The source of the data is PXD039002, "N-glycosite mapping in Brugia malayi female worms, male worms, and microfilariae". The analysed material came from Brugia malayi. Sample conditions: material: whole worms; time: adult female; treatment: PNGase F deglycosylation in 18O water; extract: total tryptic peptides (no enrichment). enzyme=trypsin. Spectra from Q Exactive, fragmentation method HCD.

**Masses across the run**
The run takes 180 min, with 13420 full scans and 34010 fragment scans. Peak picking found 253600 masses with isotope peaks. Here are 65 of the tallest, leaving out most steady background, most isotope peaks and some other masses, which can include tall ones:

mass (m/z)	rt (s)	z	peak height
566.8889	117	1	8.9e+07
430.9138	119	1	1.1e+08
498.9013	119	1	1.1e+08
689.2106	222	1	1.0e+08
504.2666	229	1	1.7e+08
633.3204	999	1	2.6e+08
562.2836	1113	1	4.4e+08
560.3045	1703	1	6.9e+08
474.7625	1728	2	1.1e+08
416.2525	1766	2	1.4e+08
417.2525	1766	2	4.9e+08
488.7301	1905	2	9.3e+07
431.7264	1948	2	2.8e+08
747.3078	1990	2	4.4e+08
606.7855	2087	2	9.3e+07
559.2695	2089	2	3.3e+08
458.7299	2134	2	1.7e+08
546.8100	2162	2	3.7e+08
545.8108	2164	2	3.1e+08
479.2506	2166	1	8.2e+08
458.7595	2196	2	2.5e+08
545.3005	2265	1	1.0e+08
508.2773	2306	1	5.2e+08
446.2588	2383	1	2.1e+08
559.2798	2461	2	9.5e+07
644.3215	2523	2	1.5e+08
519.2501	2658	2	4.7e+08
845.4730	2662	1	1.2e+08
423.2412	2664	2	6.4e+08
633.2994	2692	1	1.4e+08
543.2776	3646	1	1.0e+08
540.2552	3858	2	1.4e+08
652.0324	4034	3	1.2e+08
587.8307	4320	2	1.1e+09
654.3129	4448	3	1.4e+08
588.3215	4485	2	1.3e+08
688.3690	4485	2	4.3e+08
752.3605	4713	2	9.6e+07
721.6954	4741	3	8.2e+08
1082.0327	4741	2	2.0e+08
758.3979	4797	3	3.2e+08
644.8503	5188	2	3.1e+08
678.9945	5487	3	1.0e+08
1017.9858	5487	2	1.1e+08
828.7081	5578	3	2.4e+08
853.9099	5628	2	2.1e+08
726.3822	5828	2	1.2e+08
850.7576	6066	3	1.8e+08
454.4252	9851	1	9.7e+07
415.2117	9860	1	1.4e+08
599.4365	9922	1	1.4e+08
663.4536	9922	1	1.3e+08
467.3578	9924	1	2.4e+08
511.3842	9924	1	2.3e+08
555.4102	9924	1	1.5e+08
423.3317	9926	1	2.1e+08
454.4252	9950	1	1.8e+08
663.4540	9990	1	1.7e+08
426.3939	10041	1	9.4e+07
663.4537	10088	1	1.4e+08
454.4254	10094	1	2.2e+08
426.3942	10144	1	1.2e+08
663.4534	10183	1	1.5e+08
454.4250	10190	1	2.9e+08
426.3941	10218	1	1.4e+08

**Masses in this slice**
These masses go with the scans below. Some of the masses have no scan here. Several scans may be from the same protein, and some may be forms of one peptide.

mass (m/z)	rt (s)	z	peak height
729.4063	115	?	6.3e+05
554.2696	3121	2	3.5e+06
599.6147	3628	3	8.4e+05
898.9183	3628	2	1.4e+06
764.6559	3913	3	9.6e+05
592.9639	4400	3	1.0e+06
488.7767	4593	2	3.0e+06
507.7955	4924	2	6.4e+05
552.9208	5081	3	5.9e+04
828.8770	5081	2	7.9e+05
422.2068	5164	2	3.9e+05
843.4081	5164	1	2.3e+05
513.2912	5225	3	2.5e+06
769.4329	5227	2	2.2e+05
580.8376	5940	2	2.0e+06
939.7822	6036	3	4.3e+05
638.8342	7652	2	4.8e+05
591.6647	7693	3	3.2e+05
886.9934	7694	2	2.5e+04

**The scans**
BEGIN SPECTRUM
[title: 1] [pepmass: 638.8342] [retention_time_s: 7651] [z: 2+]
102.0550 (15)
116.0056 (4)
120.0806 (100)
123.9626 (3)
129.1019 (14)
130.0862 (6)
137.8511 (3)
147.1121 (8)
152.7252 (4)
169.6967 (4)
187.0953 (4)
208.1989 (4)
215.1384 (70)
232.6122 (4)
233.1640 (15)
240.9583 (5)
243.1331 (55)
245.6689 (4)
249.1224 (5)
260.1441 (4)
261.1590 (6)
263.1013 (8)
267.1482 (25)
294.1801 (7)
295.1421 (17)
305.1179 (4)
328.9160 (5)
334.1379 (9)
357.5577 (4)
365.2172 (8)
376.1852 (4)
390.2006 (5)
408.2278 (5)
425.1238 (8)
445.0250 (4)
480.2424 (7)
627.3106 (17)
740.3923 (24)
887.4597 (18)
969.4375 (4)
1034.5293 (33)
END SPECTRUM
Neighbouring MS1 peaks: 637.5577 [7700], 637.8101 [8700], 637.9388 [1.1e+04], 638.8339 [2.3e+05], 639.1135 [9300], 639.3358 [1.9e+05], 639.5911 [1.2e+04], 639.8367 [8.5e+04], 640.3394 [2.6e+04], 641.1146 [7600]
Assignments: 120.0806: immonium F, 215.1384: a2, 243.1331: b2, 1034.5293: y8, 267.1482: int. FF-28, 740.3923: y6, 887.4597: y7, 627.3106: y5, 295.1421: int. FF, 102.0550: immonium E, 233.1640: int. FI-28, 129.1019: y1-18, 334.1379: int. FDA, 147.1121: y1, 263.1013: int. FD, 365.2172: y3, 294.1801: y2, 480.2424: y4, 261.1590: int. FI, 130.0862: y1-17, 390.2006: b3, 408.2278: int. FFI, 376.1852: int. IFD
Top candidate: LEFFIFDAFK
Certainty: 0.99
Source protein: UDP-N-acetylglucosamine diphosphorylase (Bm2622, A0A1U7F472)

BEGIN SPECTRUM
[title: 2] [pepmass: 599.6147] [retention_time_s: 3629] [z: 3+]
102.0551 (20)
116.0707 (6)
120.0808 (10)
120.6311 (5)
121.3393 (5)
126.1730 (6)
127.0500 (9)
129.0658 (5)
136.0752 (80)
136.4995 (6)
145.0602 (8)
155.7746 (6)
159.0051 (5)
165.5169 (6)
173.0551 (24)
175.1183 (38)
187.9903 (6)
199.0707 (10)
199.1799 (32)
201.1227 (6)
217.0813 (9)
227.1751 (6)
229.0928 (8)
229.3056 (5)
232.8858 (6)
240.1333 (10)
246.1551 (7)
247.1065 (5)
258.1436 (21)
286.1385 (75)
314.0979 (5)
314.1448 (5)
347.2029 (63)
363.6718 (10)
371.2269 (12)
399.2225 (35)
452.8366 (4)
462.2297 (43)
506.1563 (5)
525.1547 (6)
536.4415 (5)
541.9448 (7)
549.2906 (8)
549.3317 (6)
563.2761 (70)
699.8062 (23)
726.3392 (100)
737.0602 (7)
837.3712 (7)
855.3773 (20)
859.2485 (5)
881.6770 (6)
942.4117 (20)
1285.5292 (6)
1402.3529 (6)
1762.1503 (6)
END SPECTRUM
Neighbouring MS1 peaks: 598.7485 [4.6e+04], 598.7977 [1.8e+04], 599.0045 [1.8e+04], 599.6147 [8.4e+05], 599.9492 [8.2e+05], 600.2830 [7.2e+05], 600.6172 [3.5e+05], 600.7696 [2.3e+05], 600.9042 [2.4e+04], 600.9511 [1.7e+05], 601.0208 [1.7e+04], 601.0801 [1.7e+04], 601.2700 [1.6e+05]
Assignments: 726.3392: y6, 136.0752: immonium Y, 286.1385: b3, 563.2761: y5, 347.2029: y3, 462.2297: y4, 175.1183: y1, 399.2225: b4, 199.1799: int. II-28, 173.0551: b2, 699.8062: y13^2+, 258.1436: a3, 102.0551: immonium E, 942.4117: y8, 855.3773: y7, 371.2269: a4, 363.6718: y6^2+, 199.0707: int. SE-18, 217.0813: int. SE, 229.0928: int. GGN, 145.0602: a2, 837.3712: y7-18, 246.1551: y2, 227.1751: int. II, 1285.5292: y12
Top candidate: GDIIIDGGNSEYTDTAR
Certainty: 0.99
Source protein: 6-phosphogluconate dehydrogenase, decarboxylating (Bm13964, A0A1I9G2L1)

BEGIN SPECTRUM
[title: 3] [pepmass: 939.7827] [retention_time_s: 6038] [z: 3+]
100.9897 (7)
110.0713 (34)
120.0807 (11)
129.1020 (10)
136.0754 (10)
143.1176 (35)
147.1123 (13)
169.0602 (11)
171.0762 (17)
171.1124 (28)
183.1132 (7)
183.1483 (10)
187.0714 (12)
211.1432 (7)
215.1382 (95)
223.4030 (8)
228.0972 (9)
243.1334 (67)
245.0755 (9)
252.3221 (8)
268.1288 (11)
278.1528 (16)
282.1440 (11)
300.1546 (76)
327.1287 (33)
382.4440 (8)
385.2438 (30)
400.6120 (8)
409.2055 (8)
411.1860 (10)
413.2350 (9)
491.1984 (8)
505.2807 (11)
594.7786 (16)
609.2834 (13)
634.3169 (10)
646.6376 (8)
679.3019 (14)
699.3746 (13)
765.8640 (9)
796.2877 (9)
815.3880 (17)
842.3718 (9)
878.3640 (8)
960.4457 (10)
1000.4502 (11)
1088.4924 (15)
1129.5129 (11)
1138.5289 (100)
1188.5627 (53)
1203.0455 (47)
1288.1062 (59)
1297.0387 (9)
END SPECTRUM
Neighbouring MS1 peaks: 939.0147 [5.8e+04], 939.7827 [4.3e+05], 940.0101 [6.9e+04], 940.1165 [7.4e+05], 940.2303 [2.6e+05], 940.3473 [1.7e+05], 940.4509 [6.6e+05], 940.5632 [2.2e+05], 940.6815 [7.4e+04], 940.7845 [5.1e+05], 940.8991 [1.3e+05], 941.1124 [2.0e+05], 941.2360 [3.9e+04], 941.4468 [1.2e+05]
Assignments: 1138.5289: y19^2+, 215.1382: a2, 300.1546: b3, 243.1334: b2, 1288.1062: y22^2+, 1188.5627: y10, 1203.0455: y20^2+, 143.1176: int. GL-28, 110.0713: immonium H, 327.1287: int. PND, 385.2438: a4, 171.1124: int. GL, 815.3880: b14^2+, 594.7786: y10^2+, 278.1528: y2, 679.3019: int. PISEDH, 147.1123: y1, 187.0714: int. EG, 1129.5129: y19-18^2+, 282.1440: b3-18, 120.0807: immonium F, 505.2807: y4, 169.0602: int. EG-18, 634.3169: y5, 183.1483: int. PI-28, 960.4457: y8-17, 129.1020: y1-18, 136.0754: immonium Y, 765.8640: b13^2+, 245.0755: int. ED, 413.2350: b4, 211.1432: int. PI
Top candidate: LEGLEPISEDHYFVPNDIDENIMK
Certainty: 0.90
Source protein: UDP-N-acetylglucosamine diphosphorylase (Bm2622, A0A1U7F472)

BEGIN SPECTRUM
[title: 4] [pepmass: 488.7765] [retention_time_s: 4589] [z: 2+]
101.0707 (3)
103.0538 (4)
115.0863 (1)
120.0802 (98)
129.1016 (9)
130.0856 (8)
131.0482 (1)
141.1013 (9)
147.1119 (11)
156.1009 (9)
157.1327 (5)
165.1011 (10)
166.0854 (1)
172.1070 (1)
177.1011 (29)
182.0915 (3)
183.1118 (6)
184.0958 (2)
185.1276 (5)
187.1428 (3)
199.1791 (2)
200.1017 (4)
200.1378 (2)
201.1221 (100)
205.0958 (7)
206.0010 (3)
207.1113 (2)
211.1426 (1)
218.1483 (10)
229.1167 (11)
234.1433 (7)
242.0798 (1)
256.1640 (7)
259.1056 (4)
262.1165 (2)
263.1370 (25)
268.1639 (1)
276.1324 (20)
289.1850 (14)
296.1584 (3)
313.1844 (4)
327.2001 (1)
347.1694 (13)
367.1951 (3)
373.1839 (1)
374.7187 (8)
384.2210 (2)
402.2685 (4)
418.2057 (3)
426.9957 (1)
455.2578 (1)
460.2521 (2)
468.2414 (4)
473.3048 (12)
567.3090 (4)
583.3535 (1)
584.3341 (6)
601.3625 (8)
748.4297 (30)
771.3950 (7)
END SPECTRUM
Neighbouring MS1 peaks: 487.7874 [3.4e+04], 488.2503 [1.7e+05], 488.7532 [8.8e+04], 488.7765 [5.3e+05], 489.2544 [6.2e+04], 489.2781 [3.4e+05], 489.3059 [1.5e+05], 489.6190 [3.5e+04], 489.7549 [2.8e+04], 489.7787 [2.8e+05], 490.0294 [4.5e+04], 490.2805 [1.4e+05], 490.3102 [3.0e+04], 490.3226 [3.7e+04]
Assignments: 201.1221: a2, 120.0802: immonium F, 748.4297: y7, 276.1324: int. FQ, 289.1850: y3, 347.1694: int. FQA, 473.3048: y5, 147.1119: y1, 229.1167: b2, 218.1483: y2, 129.1016: y1-18, 130.0856: y1-17, 374.7187: y7^2+, 601.3625: y6, 256.1640: int. AIA, 584.3341: y6-17, 185.1276: int. AI, 157.1327: int. AI-28, 402.2685: y4, 313.1844: int. QAI, 200.1017: int. QA, 101.0707: immonium Q, 200.1378: y2-18, 460.2521: int. IFQA, 384.2210: int. QAIA, 172.1070: int. QA-28, 327.2001: int. AIAA
Top candidate: DIFQAIAAK
Certainty: 0.99
Source protein: 6-phosphogluconate dehydrogenase, decarboxylating (Bm13964, A0A1I9G2L1)
Likely interfering peptide: GFGFVSFSK (2+), giving 205.0958: b2, 234.1433: y2, 262.1165: b3, 468.2414: y4, 567.3090: y5, 771.3950: y7

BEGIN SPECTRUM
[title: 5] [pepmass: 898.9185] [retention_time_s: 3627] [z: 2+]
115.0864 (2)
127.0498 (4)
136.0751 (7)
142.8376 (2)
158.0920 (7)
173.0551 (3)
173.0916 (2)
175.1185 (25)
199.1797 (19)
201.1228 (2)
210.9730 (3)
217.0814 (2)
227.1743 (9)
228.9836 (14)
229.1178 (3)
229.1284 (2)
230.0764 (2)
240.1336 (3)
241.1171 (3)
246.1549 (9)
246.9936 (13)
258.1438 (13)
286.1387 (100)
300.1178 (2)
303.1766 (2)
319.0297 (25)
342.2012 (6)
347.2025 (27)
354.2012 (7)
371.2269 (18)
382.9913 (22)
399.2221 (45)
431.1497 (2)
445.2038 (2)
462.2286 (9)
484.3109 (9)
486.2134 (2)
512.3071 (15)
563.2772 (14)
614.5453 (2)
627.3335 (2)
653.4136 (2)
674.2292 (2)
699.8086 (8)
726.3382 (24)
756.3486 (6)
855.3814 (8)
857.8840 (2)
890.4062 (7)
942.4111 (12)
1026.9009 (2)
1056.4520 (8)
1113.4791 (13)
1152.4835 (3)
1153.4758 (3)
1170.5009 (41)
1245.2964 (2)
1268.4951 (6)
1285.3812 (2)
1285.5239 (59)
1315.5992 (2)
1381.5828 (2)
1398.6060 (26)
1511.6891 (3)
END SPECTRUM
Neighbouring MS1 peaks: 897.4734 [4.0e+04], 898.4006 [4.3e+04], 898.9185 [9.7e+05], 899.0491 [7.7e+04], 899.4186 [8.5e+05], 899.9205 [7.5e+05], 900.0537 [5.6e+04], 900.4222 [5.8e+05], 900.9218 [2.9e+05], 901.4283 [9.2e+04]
Same neutral mass as scan 2, at another charge and at about the same time. The peaks in common include scan 2's y3, y4, y5, y6, y7, y8, y12 and y13^2+.
Assignments: 286.1387: b3, 1285.5239: y12, 399.2221: b4, 1170.5009: y11, 347.2025: y3, 1398.6060: y13, 175.1185: y1, 726.3382: y6, 199.1797: int. II-28, 371.2269: a4, 512.3071: b5, 563.2772: y5, 1113.4791: y10, 258.1438: a3, 942.4111: y8, 462.2286: y4, 246.1549: y2, 227.1743: int. II, 484.3109: a5, 699.8086: y13^2+, 855.3814: y7, 1056.4520: y9, 136.0751: immonium Y, 890.4062: p-17^2+, 158.0920: y1-17, 342.2012: int. DII, 756.3486: y14^2+, 1268.4951: y12-17, 229.1178: int. DI, 1511.6891: y14, 173.0551: b2, 1153.4758: y11-17, 1152.4835: y11-18, 173.0916: int. TA, 217.0814: int. SE, 201.1228: int. DI-28, 445.2038: y4-17, 1381.5828: y13-17, 230.0764: int. DGG, 627.3335: b6, 229.1284: y2-17
Top candidate: GDIIIDGGNSEYTDTAR
Certainty: 0.99
Source protein: 6-phosphogluconate dehydrogenase, decarboxylating (Bm13964, A0A1I9G2L1)

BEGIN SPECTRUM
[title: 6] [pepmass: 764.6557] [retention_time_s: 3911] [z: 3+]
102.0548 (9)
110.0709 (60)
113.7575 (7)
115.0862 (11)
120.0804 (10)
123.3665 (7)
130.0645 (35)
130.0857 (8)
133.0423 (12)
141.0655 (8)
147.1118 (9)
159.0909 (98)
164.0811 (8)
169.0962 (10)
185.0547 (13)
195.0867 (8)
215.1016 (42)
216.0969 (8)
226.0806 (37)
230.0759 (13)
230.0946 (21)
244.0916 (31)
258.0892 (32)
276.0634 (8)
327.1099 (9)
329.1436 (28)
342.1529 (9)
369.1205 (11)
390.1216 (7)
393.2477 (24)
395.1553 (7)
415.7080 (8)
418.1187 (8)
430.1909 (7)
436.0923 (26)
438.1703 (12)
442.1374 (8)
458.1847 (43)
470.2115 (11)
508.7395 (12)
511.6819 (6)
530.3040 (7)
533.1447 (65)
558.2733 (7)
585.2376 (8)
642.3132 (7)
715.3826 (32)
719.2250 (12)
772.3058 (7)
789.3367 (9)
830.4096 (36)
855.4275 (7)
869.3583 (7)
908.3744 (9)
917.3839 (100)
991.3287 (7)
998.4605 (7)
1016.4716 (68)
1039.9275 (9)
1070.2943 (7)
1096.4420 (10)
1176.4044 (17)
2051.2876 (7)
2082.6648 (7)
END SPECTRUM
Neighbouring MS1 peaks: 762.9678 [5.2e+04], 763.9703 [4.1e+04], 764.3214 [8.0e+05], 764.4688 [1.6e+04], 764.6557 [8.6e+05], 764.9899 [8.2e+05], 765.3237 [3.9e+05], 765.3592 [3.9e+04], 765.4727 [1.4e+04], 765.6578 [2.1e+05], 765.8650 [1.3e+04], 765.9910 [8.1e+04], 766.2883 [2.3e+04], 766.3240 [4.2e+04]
Assignments: 917.3839: y16^2+, 159.0909: immonium W, 1016.4716: y10, 533.1447: int. PC[+57.0215]C[+57.0215]D, 110.0709: immonium H, 458.1847: b4, 215.1016: b2, 226.0806: int. NE-18, 830.4096: y8, 258.0892: int. PC[+57.0215], 715.3826: y7, 244.0916: int. NE, 329.1436: b3, 436.0923: int. C[+57.0215]C[+57.0215]D, 393.2477: y3, 230.0946: int. PC[+57.0215]-28, 1176.4044: b9, 230.0759: int. DN, 508.7395: y10^2+, 719.2250: int. PC[+57.0215]C[+57.0215]DW, 133.0423: immonium C(cam), 120.0804: immonium F, 1096.4420: y19^2+, 102.0548: immonium E, 147.1118: y1, 908.3744: y16-18^2+, 342.1529: int. GHF, 195.0867: int. GH, 418.1187: int. PC[+57.0215]C[+57.0215], 415.7080: y8^2+, 216.0969: int. NE-28, 130.0857: y1-17, 276.0634: int. C[+57.0215]D, 530.3040: y4, 558.2733: y11^2+, 430.1909: a4, 642.3132: y12-18^2+, 998.4605: y10-18
Top candidate: VDNEPC[+57.0215]C[+57.0215]DWVGEN[+0.9840]GAGHFVK as its M+1 isotope
Certainty: 0.90
Source protein: 6-phosphogluconate dehydrogenase, decarboxylating (Bm13964, A0A1I9G2L1)

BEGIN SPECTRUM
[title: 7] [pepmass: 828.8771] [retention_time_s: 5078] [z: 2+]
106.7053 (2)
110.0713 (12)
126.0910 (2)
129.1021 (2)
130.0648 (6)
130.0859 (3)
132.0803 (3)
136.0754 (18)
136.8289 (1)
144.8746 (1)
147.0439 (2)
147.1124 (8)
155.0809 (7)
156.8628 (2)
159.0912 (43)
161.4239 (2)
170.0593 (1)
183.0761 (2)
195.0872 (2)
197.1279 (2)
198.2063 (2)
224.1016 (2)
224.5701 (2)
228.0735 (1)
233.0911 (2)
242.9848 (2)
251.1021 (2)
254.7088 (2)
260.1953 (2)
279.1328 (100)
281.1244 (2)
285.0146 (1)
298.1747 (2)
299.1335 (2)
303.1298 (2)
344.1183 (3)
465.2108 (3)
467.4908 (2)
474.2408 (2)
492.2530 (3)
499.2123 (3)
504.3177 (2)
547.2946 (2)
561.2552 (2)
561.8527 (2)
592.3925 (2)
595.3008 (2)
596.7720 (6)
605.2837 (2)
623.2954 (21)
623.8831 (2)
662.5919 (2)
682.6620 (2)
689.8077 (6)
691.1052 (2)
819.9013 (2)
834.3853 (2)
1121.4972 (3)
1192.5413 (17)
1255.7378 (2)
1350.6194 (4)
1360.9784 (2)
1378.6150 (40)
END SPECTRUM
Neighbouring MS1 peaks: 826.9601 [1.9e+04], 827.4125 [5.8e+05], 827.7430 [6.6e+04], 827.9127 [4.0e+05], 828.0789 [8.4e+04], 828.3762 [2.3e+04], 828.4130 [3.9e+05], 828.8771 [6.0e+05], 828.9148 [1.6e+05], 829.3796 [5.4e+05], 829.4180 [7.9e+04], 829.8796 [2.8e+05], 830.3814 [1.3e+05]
Assignments: 279.1328: y2, 159.0912: immonium W, 1378.6150: b14, 623.2954: b6, 136.0754: immonium Y, 1192.5413: b13, 110.0713: immonium H, 155.0809: int. GP, 596.7720: b13^2+, 689.8077: b14^2+, 1350.6194: a14, 1121.4972: b12, 499.2123: int. PGGSAE, 492.2530: b5, 465.2108: y3, 299.1335: int. PGGS, 561.2552: b12^2+, 834.3853: b9, 195.0872: b2, 605.2837: b6-18, 474.2408: b5-18, 595.3008: a6, 298.1747: int. PSL
Top candidate: HGPSLMPGGSAEAWPY
Certainty: 0.90
Source protein: 6-phosphogluconate dehydrogenase, decarboxylating (Bm13964, A0A1I9G2L1)

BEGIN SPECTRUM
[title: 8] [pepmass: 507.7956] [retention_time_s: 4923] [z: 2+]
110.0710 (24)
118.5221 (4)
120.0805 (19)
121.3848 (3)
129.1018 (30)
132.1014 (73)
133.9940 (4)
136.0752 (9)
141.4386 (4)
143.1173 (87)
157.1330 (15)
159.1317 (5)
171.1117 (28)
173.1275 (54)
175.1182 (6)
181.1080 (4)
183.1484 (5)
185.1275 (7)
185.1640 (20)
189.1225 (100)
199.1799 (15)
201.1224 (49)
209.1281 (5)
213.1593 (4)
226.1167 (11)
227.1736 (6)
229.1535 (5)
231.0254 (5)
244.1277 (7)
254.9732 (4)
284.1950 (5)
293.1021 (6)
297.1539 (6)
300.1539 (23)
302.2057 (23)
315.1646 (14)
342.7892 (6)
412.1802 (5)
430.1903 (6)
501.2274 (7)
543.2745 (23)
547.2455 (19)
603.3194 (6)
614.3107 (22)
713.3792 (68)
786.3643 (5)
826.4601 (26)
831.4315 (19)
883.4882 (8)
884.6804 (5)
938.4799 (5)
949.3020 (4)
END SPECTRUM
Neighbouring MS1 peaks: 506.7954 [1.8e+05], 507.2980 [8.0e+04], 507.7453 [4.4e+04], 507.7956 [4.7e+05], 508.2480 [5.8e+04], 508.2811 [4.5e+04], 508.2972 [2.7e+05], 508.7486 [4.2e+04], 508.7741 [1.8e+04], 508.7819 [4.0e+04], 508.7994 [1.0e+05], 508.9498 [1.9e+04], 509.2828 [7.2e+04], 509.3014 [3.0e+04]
Assignments: 189.1225: y2, 132.1014: y1, 713.3792: b7, 171.1117: y2-18, 826.4601: b8, 302.2057: y3, 300.1539: int. ADI, 543.2745: b5, 614.3107: b6, 185.1640: int. VI-28, 157.1330: int. IA-28, 315.1646: b3, 226.1167: b2-18, 883.4882: b9, 244.1277: b2, 185.1275: int. IA, 430.1903: b4, 297.1539: b3-18, 284.1950: y3-18, 412.1802: b4-18, 213.1593: int. VI
Top candidate: DKADIAVIGL
Certainty: 0.99
Source protein: 6-phosphogluconate dehydrogenase, decarboxylating (Bm13964, A0A1I9G2L1)

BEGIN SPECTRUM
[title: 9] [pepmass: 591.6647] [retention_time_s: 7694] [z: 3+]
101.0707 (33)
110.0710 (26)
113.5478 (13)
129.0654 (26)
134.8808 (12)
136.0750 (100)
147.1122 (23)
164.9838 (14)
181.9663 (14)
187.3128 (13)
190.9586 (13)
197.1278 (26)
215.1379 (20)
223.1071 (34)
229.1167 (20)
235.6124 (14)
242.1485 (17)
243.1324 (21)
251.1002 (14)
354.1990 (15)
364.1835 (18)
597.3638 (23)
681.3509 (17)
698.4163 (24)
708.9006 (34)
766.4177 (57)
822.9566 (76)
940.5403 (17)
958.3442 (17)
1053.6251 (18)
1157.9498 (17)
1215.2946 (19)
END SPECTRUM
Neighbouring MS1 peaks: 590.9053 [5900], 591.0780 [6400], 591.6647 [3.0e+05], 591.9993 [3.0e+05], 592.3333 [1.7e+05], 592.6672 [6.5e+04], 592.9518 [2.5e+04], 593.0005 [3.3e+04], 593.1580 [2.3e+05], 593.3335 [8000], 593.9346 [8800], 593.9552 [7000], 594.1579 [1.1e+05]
Assignments: 136.0750: immonium Y, 822.9566: y14^2+, 766.4177: y13^2+, 708.9006: y12^2+, 223.1071: int. SY-28, 101.0707: a2, 110.0710: immonium H, 197.1278: int. IT-18, 129.0654: b2, 698.4163: y6, 147.1122: y1, 597.3638: y5, 243.1324: int. IE, 229.1167: int. LD, 215.1379: int. IT, 364.1835: int. SYL, 1053.6251: y9, 940.5403: y8, 242.1485: b3, 251.1002: int. SY
Top candidate: GALDSYLIEITSHILK
Certainty: 0.99
Source protein: 6-phosphogluconate dehydrogenase, decarboxylating (Bm13964, A0A1I9G2L1)

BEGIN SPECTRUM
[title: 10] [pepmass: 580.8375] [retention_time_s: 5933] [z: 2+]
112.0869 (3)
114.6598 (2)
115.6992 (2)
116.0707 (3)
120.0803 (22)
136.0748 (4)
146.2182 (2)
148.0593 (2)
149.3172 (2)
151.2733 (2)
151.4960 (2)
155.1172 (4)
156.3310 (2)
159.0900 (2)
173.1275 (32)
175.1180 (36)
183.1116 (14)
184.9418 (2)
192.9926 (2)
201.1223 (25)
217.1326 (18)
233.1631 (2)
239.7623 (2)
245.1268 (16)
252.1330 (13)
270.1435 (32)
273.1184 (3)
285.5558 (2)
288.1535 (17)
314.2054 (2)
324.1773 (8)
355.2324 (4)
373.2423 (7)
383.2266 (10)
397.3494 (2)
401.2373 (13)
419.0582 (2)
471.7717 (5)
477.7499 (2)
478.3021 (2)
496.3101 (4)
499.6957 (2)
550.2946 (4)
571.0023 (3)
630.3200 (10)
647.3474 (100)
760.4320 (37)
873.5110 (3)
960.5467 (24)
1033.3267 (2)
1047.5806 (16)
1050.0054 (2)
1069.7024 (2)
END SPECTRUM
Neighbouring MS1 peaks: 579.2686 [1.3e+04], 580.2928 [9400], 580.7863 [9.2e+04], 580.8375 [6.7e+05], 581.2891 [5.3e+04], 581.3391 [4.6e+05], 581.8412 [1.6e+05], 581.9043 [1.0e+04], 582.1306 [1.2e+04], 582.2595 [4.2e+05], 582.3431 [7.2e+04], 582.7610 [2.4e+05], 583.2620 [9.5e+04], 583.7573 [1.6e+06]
Assignments: 647.3474: y5, 760.4320: y6, 175.1180: y1, 270.1435: b3-18, 173.1275: a2, 201.1223: b2, 960.5467: y8, 120.0803: immonium F, 217.1326: int. PF-28, 288.1535: b3, 1047.5806: y9, 245.1268: int. PF, 183.1116: b2-18, 401.2373: b4, 630.3200: y5-17, 383.2266: b4-18, 324.1773: y5^2+, 373.2423: a4, 471.7717: y8-18^2+, 496.3101: b5-18, 550.2946: y4, 873.5110: y7, 273.1184: y2-17, 112.0869: immonium R-17, 314.2054: int. SIL
Top candidate: ISSILPFLDR
Certainty: 0.99
Source protein: 6-phosphogluconate dehydrogenase, decarboxylating (Bm13964, A0A1I9G2L1)

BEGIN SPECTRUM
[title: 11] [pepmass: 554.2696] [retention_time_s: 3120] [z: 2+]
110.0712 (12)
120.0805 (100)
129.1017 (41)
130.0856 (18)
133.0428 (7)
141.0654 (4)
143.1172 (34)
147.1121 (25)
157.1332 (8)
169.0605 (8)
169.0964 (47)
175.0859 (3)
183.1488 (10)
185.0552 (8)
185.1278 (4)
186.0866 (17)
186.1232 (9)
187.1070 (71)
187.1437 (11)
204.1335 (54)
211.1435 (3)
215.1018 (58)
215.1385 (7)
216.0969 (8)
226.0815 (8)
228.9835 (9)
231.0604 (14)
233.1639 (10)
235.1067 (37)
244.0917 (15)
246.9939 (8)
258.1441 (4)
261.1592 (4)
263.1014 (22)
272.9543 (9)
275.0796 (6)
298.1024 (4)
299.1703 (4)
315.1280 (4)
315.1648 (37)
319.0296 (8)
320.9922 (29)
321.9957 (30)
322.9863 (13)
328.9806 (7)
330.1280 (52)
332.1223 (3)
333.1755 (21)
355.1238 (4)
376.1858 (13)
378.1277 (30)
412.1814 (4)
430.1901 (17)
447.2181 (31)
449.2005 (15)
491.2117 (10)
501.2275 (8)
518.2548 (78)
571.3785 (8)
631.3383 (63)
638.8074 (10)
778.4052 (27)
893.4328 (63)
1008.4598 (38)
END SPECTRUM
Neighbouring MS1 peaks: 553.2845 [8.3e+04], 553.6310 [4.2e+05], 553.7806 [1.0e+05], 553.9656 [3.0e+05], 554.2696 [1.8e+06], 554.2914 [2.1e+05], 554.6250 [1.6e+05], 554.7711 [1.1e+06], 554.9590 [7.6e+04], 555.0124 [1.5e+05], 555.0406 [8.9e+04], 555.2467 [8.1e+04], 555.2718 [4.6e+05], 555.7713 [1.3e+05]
Assignments: 120.0805: immonium F, 518.2548: y5, 187.1070: a2, 893.4328: y8, 631.3383: y6, 215.1018: b2, 204.1335: y2, 330.1280: b3, 129.1017: y1-18, 1008.4598: y9, 315.1648: y3-18, 235.1067: int. DF-28, 447.2181: y4, 378.1277: int. DDF, 778.4052: y7, 147.1121: y1, 263.1014: int. DF, 333.1755: y3, 130.0856: y1-17, 186.0866: int. AN, 430.1901: y4-17, 244.0917: int. NE, 231.0604: int. DD, 376.1858: int. DFL, 233.1639: int. FL-28, 491.2117: int. DDFL, 186.1232: y2-18, 216.0969: int. NE-28, 157.1332: int. LA-28, 501.2275: y5-17, 226.0815: int. NE-18, 261.1592: int. FL, 299.1703: int. LAN, 315.1280: int. ANE, 185.1278: int. LA
Top candidate: VDDFLANEGK
Certainty: 0.99
Source protein: 6-phosphogluconate dehydrogenase, decarboxylating (Bm13964, A0A1I9G2L1)

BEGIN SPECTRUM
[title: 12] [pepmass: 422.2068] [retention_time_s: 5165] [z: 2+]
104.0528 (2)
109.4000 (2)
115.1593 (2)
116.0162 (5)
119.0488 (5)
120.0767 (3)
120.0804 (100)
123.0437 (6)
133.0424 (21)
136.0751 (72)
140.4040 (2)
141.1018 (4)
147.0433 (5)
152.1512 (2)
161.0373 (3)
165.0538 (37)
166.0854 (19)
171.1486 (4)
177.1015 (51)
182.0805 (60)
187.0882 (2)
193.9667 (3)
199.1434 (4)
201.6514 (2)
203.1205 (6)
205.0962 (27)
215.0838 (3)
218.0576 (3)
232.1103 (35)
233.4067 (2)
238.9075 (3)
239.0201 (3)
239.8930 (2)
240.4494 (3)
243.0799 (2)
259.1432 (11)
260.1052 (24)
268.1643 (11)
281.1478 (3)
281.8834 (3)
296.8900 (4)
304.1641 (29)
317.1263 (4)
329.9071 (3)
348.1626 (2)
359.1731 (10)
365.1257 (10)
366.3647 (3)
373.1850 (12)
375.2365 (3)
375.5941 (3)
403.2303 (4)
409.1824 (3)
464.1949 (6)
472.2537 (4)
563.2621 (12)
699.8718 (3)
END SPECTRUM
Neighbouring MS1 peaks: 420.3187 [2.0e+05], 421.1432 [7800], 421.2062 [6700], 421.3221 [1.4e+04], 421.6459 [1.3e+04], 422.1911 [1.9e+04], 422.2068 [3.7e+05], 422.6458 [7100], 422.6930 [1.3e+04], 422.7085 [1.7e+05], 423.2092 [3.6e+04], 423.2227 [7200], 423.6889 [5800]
Assignments: 120.0804: immonium F, 136.0751: immonium Y, 182.0805: y1, 177.1015: a2, 232.1103: int. VC[+57.0215]-28, 304.1641: b3, 205.0962: b2, 260.1052: int. VC[+57.0215], 133.0424: immonium C(cam), 563.2621: b5, 359.1731: int. VVC[+57.0215], 403.2303: b4, 199.1434: int. VV, 171.1486: int. VV-28, 281.1478: y2, 375.2365: a4, 187.0882: b2-18
Top candidate: GFVVC[+57.0215]VY
Certainty: 0.95
Source protein: 6-phosphogluconate dehydrogenase, decarboxylating (Bm13964, A0A1I9G2L1)

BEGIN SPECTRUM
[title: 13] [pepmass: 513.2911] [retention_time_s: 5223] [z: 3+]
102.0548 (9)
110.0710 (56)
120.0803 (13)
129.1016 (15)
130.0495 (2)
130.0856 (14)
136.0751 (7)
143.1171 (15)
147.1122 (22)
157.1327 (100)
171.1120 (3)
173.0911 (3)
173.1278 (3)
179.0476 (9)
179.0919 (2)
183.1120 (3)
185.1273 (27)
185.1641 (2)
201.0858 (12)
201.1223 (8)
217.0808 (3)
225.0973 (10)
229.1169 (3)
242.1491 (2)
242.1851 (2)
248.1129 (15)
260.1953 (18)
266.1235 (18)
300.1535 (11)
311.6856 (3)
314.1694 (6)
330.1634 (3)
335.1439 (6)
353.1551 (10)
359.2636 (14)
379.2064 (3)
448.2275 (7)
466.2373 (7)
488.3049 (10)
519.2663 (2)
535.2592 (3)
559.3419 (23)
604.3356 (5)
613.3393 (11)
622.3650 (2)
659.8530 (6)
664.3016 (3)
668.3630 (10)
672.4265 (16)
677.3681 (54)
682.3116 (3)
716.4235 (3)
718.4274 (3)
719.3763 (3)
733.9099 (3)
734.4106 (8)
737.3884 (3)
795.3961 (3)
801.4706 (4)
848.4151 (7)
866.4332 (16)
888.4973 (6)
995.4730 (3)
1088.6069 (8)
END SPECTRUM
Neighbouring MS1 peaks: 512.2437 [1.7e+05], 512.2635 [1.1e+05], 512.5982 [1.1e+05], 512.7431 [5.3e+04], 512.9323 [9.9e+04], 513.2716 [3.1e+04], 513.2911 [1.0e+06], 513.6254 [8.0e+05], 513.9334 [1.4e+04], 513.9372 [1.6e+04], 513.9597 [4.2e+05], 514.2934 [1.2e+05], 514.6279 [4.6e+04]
Assignments: 157.1327: a2, 110.0710: immonium H, 677.3681: y13^2+, 185.1273: b2, 559.3419: y5, 147.1122: y1, 266.1235: int. GAH, 260.1953: y2, 672.4265: y6, 866.4332: b9, 143.1171: int. LG-28, 129.1016: y1-18, 130.0856: y1-17, 359.2636: y3, 201.0858: int. AE, 300.1535: int. AEV, 613.3393: y11^2+, 353.1551: int. GAHS, 488.3049: y4, 225.0973: int. HS, 668.3630: y13-18^2+, 102.0548: immonium E, 1088.6069: y10, 201.1223: int. SL, 848.4151: b9-18, 314.1694: int. ELA, 888.4973: y8, 604.3356: y11-18^2+, 801.4706: y7, 183.1120: int. SL-18, 173.0911: int. AE-28, 719.3763: b8-18, 737.3884: b8, 229.1169: int. EV, 217.0808: int. SE, 379.2064: int. LGAH, 173.1278: int. SL-28, 330.1634: int. LSE, 733.9099: y14^2+, 171.1120: int. LG, 519.2663: b6-18, 242.1491: b3, 242.1851: y2-18
Top candidate: ALGAHSLSELAEVLK
Certainty: 0.99
Source protein: 6-phosphogluconate dehydrogenase, decarboxylating (Bm13964, A0A1I9G2L1)

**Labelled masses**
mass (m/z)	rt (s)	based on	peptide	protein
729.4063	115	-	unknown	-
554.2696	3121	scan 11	VDDFLANEGK	6-phosphogluconate dehydrogenase, decarboxylating (A0A1I9G2L1)
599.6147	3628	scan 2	GDIIIDGGNSEYTDTAR	6-phosphogluconate dehydrogenase, decarboxylating (A0A1I9G2L1)
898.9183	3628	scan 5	GDIIIDGGNSEYTDTAR	6-phosphogluconate dehydrogenase, decarboxylating (A0A1I9G2L1)
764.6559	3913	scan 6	VDNEPC[+57.0215]C[+57.0215]DWVGEN[+0.9840]GAGHFVK as its M+1 isotope	6-phosphogluconate dehydrogenase, decarboxylating (A0A1I9G2L1)
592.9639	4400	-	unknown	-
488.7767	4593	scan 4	DIFQAIAAK	6-phosphogluconate dehydrogenase, decarboxylating (A0A1I9G2L1)
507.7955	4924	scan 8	DKADIAVIGL	6-phosphogluconate dehydrogenase, decarboxylating (A0A1I9G2L1)
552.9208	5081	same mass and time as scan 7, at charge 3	HGPSLMPGGSAEAWPY	6-phosphogluconate dehydrogenase, decarboxylating (A0A1I9G2L1)
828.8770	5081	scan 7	HGPSLMPGGSAEAWPY	6-phosphogluconate dehydrogenase, decarboxylating (A0A1I9G2L1)
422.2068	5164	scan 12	GFVVC[+57.0215]VY	6-phosphogluconate dehydrogenase, decarboxylating (A0A1I9G2L1)
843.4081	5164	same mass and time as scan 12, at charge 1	GFVVC[+57.0215]VY	6-phosphogluconate dehydrogenase, decarboxylating (A0A1I9G2L1)
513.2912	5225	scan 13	ALGAHSLSELAEVLK	6-phosphogluconate dehydrogenase, decarboxylating (A0A1I9G2L1)
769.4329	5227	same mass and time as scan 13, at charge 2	ALGAHSLSELAEVLK	6-phosphogluconate dehydrogenase, decarboxylating (A0A1I9G2L1)
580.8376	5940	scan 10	ISSILPFLDR	6-phosphogluconate dehydrogenase, decarboxylating (A0A1I9G2L1)
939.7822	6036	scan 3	LEGLEPISEDHYFVPNDIDENIMK	UDP-N-acetylglucosamine diphosphorylase (A0A1U7F472)
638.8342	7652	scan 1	LEFFIFDAFK	UDP-N-acetylglucosamine diphosphorylase (A0A1U7F472)
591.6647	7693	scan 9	GALDSYLIEITSHILK	6-phosphogluconate dehydrogenase, decarboxylating (A0A1I9G2L1)
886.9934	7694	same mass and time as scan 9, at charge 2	GALDSYLIEITSHILK	6-phosphogluconate dehydrogenase, decarboxylating (A0A1I9G2L1)

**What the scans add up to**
- Scans 1 and 3: 2 peptides of UDP-N-acetylglucosamine diphosphorylase (Bm2622, A0A1U7F472). These scans cover residues 58-81 and 372-381 of its 466 residues.
- Scans 2, 4, 5, 6, 7, 8, 9, 10, 11, 12 and 13: 10 peptides of 6-phosphogluconate dehydrogenase, decarboxylating (Bm13964, A0A1I9G2L1). These scans cover residues 7-16, 31-37, 44-53, 57-71, 90-116, 142-157, 160-188 and 279-294 of its 538 residues.